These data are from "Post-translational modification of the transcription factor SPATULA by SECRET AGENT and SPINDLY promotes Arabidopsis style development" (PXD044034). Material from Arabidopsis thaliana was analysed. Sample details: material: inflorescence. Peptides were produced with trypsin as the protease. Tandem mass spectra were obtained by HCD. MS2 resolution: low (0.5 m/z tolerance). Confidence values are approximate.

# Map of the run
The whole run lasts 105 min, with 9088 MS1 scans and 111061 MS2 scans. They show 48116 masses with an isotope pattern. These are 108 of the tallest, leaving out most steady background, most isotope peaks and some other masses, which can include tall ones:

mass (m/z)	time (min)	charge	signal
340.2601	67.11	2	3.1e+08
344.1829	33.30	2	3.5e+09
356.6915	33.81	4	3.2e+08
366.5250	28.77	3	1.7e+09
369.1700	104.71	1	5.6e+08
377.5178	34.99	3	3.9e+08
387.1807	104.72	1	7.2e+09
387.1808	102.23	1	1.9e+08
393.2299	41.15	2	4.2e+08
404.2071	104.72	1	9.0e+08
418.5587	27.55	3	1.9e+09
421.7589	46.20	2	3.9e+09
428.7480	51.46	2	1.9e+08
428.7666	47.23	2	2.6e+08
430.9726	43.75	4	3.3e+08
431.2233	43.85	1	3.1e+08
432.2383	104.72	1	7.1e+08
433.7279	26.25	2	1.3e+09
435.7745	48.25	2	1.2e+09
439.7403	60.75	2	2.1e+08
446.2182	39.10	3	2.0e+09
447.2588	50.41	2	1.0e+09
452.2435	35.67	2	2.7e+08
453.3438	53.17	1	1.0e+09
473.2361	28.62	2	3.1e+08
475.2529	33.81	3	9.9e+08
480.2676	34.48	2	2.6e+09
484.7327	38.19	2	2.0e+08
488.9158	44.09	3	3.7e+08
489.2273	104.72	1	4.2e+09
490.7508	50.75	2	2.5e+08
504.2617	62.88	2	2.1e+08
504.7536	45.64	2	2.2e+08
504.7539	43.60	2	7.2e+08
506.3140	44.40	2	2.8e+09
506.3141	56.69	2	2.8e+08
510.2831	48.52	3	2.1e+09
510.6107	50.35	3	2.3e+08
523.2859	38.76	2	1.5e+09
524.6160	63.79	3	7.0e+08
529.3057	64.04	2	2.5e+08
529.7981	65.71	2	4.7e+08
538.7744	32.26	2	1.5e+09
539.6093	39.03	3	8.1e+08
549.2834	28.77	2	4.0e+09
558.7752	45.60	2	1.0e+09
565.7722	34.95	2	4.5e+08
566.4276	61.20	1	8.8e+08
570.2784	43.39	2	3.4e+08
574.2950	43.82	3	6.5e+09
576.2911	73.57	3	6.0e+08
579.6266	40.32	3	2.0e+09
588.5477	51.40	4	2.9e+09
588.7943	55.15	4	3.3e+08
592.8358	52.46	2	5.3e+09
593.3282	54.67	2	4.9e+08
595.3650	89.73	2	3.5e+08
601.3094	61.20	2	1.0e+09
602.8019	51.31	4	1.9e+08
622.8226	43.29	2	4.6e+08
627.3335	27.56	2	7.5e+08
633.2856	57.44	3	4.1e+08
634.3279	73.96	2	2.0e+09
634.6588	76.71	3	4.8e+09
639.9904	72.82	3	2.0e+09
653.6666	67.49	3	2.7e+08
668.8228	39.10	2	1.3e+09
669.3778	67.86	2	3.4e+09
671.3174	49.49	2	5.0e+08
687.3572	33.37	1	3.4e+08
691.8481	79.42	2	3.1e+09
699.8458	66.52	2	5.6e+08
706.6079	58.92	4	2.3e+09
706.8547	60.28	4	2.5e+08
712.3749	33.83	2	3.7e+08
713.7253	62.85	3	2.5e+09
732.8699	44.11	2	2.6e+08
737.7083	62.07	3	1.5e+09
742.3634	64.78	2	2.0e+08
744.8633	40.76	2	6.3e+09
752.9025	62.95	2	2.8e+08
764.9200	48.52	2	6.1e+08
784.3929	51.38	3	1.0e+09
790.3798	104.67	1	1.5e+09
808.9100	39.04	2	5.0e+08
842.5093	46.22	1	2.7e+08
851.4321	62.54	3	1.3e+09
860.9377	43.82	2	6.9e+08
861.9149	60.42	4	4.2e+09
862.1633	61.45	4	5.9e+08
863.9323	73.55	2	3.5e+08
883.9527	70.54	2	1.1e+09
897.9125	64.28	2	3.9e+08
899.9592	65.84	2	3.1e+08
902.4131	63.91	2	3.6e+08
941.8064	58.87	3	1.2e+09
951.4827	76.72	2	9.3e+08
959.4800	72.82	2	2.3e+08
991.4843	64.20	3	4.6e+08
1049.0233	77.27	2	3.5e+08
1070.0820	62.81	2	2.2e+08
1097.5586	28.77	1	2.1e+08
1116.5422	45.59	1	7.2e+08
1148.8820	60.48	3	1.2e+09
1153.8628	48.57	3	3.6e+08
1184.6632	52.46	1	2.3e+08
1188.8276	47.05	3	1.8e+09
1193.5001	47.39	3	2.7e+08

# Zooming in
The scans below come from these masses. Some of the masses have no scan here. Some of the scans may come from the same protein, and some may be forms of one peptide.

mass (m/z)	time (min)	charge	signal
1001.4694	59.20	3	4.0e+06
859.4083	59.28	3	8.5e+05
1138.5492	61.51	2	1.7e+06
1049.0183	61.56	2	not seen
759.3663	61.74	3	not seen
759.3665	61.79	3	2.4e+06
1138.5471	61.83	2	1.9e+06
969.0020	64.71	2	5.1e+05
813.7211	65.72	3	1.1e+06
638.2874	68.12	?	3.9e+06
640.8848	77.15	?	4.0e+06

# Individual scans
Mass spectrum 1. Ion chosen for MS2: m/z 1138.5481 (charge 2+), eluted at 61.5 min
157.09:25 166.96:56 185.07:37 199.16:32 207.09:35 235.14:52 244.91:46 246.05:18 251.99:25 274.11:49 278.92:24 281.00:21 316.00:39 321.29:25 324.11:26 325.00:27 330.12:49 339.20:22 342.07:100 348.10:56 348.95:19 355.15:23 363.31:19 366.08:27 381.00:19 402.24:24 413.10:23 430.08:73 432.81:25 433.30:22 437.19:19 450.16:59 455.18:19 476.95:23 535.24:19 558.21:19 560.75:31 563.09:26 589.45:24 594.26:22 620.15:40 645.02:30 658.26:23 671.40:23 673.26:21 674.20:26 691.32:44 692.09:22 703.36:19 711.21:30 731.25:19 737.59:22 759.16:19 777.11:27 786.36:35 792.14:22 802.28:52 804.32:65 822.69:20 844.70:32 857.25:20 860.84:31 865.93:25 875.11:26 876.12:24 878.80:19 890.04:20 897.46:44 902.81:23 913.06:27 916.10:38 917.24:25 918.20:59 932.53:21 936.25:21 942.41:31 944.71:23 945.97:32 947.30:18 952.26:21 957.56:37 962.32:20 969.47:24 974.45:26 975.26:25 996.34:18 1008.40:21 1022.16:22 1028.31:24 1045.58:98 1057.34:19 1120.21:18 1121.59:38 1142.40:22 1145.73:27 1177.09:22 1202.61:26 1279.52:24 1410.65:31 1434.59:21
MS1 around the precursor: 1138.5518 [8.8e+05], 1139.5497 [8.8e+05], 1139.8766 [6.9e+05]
Fragment ions: 342.07 -> y2+ +C[+57.0215]Y, 455.18 -> y3+ +L, 802.28 -> y6+ +PSY, 913.06 -> y16++, 355.15 -> b3+ +ILQ, 804.32 -> b7+, 974.45 -> b9+ +IG, 1045.58 -> b10+ +A, 324.11 -> y2-H2O+, 437.19 -> y3-H2O+, 658.26 -> b6-H2O+, 957.56 -> b9-NH3+, 199.16 -> a2+, 786.36 -> b7-H2O+ or b15++
Rank 1: ILQPHSQIGAPM[+15.9949]ANPSYLC[+57.0215]Y - 99%
Protein: Transcription factor IND (IND, O81313)

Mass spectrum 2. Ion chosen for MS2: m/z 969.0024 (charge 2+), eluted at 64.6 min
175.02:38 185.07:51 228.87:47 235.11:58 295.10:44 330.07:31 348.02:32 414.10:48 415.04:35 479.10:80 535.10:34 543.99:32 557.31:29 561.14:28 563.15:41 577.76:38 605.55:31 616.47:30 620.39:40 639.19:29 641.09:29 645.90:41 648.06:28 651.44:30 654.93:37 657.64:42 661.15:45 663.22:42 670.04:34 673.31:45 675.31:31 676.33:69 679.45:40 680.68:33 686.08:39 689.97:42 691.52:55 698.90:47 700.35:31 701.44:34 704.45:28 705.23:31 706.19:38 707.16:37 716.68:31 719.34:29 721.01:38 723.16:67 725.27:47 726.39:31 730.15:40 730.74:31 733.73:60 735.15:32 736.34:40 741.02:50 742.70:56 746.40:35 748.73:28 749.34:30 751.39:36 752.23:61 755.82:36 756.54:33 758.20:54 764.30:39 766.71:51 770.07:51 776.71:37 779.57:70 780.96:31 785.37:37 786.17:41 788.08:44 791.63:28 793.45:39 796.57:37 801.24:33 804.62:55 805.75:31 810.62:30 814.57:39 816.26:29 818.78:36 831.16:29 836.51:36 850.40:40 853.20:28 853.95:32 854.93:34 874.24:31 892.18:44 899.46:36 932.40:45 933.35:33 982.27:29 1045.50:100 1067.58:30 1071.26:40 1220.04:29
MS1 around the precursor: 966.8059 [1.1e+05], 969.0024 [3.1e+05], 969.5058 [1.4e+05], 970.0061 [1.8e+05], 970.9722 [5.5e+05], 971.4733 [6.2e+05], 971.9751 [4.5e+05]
Fragment ions: nothing assigned
Rank 1: none found

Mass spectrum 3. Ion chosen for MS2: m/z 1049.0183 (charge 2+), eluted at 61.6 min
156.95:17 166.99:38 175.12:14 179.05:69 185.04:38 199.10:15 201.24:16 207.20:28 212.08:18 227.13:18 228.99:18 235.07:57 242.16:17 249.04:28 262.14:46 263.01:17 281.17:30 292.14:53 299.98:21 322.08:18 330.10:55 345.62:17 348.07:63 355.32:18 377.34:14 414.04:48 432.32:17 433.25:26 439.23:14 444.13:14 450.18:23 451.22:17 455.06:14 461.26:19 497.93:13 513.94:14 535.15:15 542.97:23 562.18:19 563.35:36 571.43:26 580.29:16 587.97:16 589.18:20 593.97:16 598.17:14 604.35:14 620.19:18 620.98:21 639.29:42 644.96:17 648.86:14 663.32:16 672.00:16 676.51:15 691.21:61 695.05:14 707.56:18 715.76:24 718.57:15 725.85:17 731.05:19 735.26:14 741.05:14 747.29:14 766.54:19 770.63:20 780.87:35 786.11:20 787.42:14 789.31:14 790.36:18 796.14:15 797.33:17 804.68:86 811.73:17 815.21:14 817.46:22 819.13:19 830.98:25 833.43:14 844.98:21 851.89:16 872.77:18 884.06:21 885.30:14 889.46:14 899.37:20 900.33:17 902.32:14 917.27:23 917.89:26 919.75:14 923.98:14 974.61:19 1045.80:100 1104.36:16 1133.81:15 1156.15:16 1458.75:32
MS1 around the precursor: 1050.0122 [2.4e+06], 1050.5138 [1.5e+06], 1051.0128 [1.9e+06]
Fragment ions: 179.05 -> y1+ +C[+57.0215], 292.14 -> y2+ +L, 455.06 -> y3+ +Y, 639.29 -> y5+ +PS, 227.13 -> b2+ +IL, 355.32 -> b3+ +Q, 676.51 -> b6+ +PHS, 974.61 -> b9+ +QIG, 1458.75 -> b14+, 571.43 -> b5-H2O+, 787.42 -> b7-NH3+, 199.10 -> a2+, 889.46 -> a8+
Rank 1: ILQPHSQIGAPMANPSYLC[+57.0215] - 99%
Protein: Transcription factor IND (IND, O81313)

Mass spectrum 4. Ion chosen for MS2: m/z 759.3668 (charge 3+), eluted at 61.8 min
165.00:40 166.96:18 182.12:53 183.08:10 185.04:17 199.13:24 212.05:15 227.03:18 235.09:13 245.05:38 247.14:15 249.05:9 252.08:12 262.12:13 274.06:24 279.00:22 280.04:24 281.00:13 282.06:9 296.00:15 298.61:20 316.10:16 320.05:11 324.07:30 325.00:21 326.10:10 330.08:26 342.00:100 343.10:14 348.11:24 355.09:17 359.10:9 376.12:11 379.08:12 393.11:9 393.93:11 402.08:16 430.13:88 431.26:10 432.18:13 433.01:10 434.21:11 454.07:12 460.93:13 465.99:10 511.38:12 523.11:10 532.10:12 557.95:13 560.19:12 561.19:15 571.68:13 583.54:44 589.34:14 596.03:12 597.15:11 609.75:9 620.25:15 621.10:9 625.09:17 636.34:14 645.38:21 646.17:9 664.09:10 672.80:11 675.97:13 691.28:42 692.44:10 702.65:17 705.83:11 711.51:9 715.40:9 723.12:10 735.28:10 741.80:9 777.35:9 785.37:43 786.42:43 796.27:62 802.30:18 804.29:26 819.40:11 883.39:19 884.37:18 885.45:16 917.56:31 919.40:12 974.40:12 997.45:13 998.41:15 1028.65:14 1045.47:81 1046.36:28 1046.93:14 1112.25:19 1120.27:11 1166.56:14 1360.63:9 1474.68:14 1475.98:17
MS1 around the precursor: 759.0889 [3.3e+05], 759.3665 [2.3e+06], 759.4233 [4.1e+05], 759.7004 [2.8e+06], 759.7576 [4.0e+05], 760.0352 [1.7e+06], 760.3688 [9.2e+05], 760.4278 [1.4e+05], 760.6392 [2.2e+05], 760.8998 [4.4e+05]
Same neutral mass as scan 1, in a different charge state and at about the same time. The peaks in common include that scan's b3+, b7+, b9+, b10+, y2+ and y6+.
Fragment ions: 182.12 -> y1+ +Y, 342.00 -> y2+ +C[+57.0215], 802.30 -> y6+, 227.03 -> b2+ +IL, 355.09 -> b3+ +Q, 589.34 -> b5+ +PH, 804.29 -> b7+ +SQ, 917.56 -> b8+ +I, 974.40 -> b9+ +G, 1045.47 -> b10+ +A, 523.11 -> b10++, 571.68 -> b11++ +P, 645.38 -> b12++ +M[+15.9949], 1360.63 -> b13+ +A, 1474.68 -> b14+ +N, 165.00 -> y1-NH3+, 434.21 -> b4-H2O+, 636.34 -> b12-H2O++, 199.13 -> a2+, 1046.36 -> b10+ iso1
Rank 1: ILQPHSQIGAPM[+15.9949]ANPSYLC[+57.0215]Y - 99%
Protein: Transcription factor IND (IND, O81313)

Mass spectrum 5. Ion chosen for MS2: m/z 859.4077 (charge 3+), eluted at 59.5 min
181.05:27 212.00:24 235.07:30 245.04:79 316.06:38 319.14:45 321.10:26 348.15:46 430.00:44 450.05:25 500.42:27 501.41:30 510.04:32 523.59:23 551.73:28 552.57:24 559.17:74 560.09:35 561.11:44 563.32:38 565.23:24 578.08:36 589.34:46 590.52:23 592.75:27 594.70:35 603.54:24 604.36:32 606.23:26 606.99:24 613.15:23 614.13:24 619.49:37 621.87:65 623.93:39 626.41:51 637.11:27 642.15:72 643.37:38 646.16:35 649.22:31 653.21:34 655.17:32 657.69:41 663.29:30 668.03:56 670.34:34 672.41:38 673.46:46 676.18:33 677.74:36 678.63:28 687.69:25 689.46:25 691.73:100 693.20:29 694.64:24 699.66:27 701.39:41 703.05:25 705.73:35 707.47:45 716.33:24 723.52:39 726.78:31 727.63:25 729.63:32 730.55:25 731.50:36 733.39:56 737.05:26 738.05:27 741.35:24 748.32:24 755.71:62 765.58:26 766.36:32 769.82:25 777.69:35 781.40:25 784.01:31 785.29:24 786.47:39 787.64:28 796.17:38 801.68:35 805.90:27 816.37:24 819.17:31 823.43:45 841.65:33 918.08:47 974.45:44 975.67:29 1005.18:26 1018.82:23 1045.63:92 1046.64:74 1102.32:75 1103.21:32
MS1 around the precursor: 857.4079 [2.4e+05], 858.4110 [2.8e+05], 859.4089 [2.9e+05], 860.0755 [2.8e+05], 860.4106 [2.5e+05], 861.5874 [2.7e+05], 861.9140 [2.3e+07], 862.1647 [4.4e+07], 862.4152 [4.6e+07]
Compared with scan 1, the neutral mass is about 300.12 Da heavier. The peaks in common include that scan's b9+ and b10+. Moved by the same mass: scan 1's y2+ to 642.15 (y4+ here), y6+ to 1102.32 (y8+ here).
Fragment ions: 319.14 -> y2+ +YH, 642.15 -> y4+ +C[+57.0215]Y, 1005.18 -> y7+ +SYL, 1102.32 -> y8+ +P, 551.73 -> y8++, 766.36 -> y12++, 801.68 -> y13++ +A, 589.34 -> b5+, 974.45 -> b9+, 1045.63 -> b10+ +A, 523.59 -> b10++, 738.05 -> b14++, 786.47 -> b15++ +P, 590.52 -> b5+ iso1, 1046.64 -> b10+ iso1, 1103.21 -> y8+ iso1
Rank 1: ILQPHSQIGAPM[+15.9949]ANPSYLC[+57.0215]YYH - 90%
Protein: Transcription factor IND (IND, O81313)

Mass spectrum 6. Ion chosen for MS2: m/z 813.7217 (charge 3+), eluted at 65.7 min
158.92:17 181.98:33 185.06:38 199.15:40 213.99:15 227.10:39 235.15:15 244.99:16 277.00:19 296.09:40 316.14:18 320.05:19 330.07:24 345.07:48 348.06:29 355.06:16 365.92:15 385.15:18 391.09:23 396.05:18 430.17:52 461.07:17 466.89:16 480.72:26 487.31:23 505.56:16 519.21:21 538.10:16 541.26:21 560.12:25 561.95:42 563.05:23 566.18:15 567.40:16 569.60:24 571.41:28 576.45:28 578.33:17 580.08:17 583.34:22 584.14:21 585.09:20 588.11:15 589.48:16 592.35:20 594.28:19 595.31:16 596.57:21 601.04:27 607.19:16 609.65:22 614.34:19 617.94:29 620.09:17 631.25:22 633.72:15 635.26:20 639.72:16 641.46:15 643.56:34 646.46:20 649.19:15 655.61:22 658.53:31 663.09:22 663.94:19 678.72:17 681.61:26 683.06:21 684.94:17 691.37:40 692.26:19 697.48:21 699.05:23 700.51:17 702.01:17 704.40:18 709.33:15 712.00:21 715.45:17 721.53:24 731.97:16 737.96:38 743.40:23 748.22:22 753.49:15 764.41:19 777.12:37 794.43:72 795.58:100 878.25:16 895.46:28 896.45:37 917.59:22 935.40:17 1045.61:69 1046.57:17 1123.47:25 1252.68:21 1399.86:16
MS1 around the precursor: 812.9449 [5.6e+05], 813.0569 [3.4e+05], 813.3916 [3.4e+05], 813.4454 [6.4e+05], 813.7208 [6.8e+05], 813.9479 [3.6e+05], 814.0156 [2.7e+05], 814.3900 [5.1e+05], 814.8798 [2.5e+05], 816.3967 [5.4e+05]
Against scan 5, this peptide measures about 137.06 Da lighter. Shared peaks include that scan's b10+ and b14++. Shifted by that mass: scan 5's y2+ to 181.98 (y1+ here).
Fragment ions: 181.98 -> y1+ +Y, 345.07 -> y2+ +Y, 227.10 -> b2+ +IL, 1045.61 -> b10+, 737.96 -> b14++, 199.15 -> a2+, 1046.57 -> b10+ iso1
Rank 1: ILQPHSQIGAPM[+15.9949]ANPSYLC[+57.0215]YY - 98%
Protein: Transcription factor IND (IND, O81313)

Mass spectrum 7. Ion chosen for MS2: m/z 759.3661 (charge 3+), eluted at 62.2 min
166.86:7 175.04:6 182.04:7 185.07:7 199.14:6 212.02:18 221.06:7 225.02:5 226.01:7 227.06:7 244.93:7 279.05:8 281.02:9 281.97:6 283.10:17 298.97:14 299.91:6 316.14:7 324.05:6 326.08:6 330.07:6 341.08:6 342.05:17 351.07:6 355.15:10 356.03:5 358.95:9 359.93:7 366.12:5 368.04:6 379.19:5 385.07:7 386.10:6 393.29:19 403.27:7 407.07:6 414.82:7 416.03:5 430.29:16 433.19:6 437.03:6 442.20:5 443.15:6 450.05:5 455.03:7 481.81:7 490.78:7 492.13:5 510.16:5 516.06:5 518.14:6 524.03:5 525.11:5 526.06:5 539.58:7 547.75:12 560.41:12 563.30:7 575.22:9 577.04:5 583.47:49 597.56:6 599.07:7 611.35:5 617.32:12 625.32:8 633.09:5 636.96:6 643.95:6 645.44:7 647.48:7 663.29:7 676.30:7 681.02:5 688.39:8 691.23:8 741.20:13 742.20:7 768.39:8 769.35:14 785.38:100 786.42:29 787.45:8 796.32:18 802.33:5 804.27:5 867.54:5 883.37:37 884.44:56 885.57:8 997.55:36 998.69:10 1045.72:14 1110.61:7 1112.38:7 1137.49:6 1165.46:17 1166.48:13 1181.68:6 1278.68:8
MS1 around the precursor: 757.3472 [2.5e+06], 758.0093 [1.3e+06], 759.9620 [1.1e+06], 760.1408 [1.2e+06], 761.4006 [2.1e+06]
The same precursor as scan 4 and at about the same time. Recurring here: that scan's b3+, b7+, b10+, b12++, y1+, y2+ and y6+.
Fragment ions: 182.04 -> y1+ +Y, 342.05 -> y2+ +C[+57.0215], 455.03 -> y3+ +L, 802.33 -> y6+ +PSY, 355.15 -> b3+ +ILQ, 676.30 -> b6+ +PHS, 804.27 -> b7+ +Q, 1045.72 -> b10+ +IGA, 645.44 -> b12++ +PM[+15.9949], 199.14 -> a2+
Rank 1: ILQPHSQIGAPM[+15.9949]ANPSYLC[+57.0215]Y - 90%
Protein: Transcription factor IND (IND, O81313)

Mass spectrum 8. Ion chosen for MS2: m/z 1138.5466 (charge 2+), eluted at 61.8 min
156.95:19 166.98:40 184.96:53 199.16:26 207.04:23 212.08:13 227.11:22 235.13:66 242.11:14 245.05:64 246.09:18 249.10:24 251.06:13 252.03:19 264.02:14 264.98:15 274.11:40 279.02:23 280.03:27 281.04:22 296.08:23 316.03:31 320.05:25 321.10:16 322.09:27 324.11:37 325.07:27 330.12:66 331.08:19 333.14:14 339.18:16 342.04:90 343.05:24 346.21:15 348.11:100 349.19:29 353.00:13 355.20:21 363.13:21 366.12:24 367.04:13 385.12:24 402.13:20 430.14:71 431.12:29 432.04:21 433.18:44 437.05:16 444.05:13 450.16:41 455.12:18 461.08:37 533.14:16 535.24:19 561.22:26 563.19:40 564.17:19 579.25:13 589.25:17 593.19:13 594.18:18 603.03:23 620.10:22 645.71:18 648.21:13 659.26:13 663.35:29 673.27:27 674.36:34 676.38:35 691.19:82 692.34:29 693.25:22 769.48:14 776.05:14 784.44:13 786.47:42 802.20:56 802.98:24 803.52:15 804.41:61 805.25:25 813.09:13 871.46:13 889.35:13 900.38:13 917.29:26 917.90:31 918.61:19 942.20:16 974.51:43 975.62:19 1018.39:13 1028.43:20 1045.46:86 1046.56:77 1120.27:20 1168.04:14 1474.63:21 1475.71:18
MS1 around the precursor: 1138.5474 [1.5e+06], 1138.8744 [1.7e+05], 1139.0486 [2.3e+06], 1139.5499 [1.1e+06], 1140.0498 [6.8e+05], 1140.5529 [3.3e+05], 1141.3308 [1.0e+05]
Same neutral mass as scan 4, in a different charge state and at about the same time. The peaks in common include scan 4's b3+, b5+, b7+, b9+, b10+, b14+, y2+ and y6+.
Fragment ions: 342.04 -> y2+ +C[+57.0215]Y, 455.12 -> y3+ +L, 802.20 -> y6+ +PSY, 227.11 -> b2+ +IL, 355.20 -> b3+ +Q, 589.25 -> b5+ +PH, 676.38 -> b6+ +S, 804.41 -> b7+ +Q, 974.51 -> b9+ +IG, 1045.46 -> b10+ +A, 1474.63 -> b14+, 324.11 -> y2-H2O+, 659.26 -> b6-NH3+, 900.38 -> b8-NH3+, 1028.43 -> b10-NH3+, 199.16 -> a2+, 786.47 -> b7-H2O+ or b15++, 805.25 -> b7+ iso1, 975.62 -> b9+ iso1, 1475.71 -> b14+ iso1
Rank 1: ILQPHSQIGAPM[+15.9949]ANPSYLC[+57.0215]Y - 99%
Protein: Transcription factor IND (IND, O81313)

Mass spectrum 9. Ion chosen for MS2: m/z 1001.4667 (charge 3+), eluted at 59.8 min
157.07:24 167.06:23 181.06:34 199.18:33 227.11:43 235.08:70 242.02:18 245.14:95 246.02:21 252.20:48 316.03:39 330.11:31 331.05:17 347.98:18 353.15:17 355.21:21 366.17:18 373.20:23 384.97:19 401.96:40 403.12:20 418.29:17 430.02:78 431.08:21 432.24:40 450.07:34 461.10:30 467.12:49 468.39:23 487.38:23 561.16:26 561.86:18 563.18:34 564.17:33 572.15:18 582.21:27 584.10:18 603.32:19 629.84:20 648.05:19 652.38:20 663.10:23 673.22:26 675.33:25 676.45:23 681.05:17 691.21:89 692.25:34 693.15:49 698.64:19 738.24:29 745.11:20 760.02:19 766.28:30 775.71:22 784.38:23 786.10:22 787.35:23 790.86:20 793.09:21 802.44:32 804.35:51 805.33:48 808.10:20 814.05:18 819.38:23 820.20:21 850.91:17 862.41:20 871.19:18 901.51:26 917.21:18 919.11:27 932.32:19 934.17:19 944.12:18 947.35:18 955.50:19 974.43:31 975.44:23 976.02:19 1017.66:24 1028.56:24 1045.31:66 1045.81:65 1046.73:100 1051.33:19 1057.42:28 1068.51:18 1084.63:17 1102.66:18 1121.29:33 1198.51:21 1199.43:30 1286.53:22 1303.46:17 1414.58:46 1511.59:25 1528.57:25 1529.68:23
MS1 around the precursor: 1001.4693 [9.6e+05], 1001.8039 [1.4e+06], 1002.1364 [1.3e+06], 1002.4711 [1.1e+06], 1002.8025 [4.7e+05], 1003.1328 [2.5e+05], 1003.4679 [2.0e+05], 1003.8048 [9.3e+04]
Relative to scan 5, this peptide measures about 426.18 Da heavier. Recurring here: scan 5's b9+, b10+ and b14++. Shifted by that mass: that scan's y2+ to 745.11 (y6+ here), y4+ to 1068.51 (y8+ here), y8+ to 1528.57 (y12+ here).
Fragment ions: 582.21 -> y5+, 745.11 -> y6+ +Y, 373.20 -> y6++, 1068.51 -> y8+ +C[+57.0215]Y, 1528.57 -> y12+, 227.11 -> b2+ +IL, 355.21 -> b3+ +Q, 804.35 -> b7+, 974.43 -> b9+ +IG, 1045.31 -> b10+ +A, 681.05 -> b13++ +PM[+15.9949]A, 738.24 -> b14++ +N, 1051.33 -> y8-NH3+, 1511.59 -> y12-NH3+, 787.35 -> b7-NH3+, 1028.56 -> b10-NH3+, 199.18 -> a2+, 975.44 -> b9+ iso1, 1529.68 -> y12+ iso1
Rank 1: ILQPHSQIGAPM[+15.9949]ANPSYLC[+57.0215]YYHNSQP - 98%
Protein: Transcription factor IND (IND, O81313)

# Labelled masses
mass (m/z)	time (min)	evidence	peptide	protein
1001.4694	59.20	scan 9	ILQPHSQIGAPM[+15.9949]ANPSYLC[+57.0215]YYHNSQP	IND
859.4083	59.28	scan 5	ILQPHSQIGAPM[+15.9949]ANPSYLC[+57.0215]YYH	IND
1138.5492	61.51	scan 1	ILQPHSQIGAPM[+15.9949]ANPSYLC[+57.0215]Y	IND
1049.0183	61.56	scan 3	ILQPHSQIGAPMANPSYLC[+57.0215]	IND
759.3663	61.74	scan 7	ILQPHSQIGAPM[+15.9949]ANPSYLC[+57.0215]Y	IND
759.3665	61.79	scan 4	ILQPHSQIGAPM[+15.9949]ANPSYLC[+57.0215]Y	IND
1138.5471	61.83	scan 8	ILQPHSQIGAPM[+15.9949]ANPSYLC[+57.0215]Y	IND
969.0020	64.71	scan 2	not assigned	-
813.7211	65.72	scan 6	ILQPHSQIGAPM[+15.9949]ANPSYLC[+57.0215]YY	IND
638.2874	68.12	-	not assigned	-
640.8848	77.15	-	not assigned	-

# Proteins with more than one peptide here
- Scans 1, 3, 4, 5, 6, 7, 8 and 9: 5 peptides of Transcription factor IND (IND, O81313). These scans cover residues 173-198 of its 198 residues.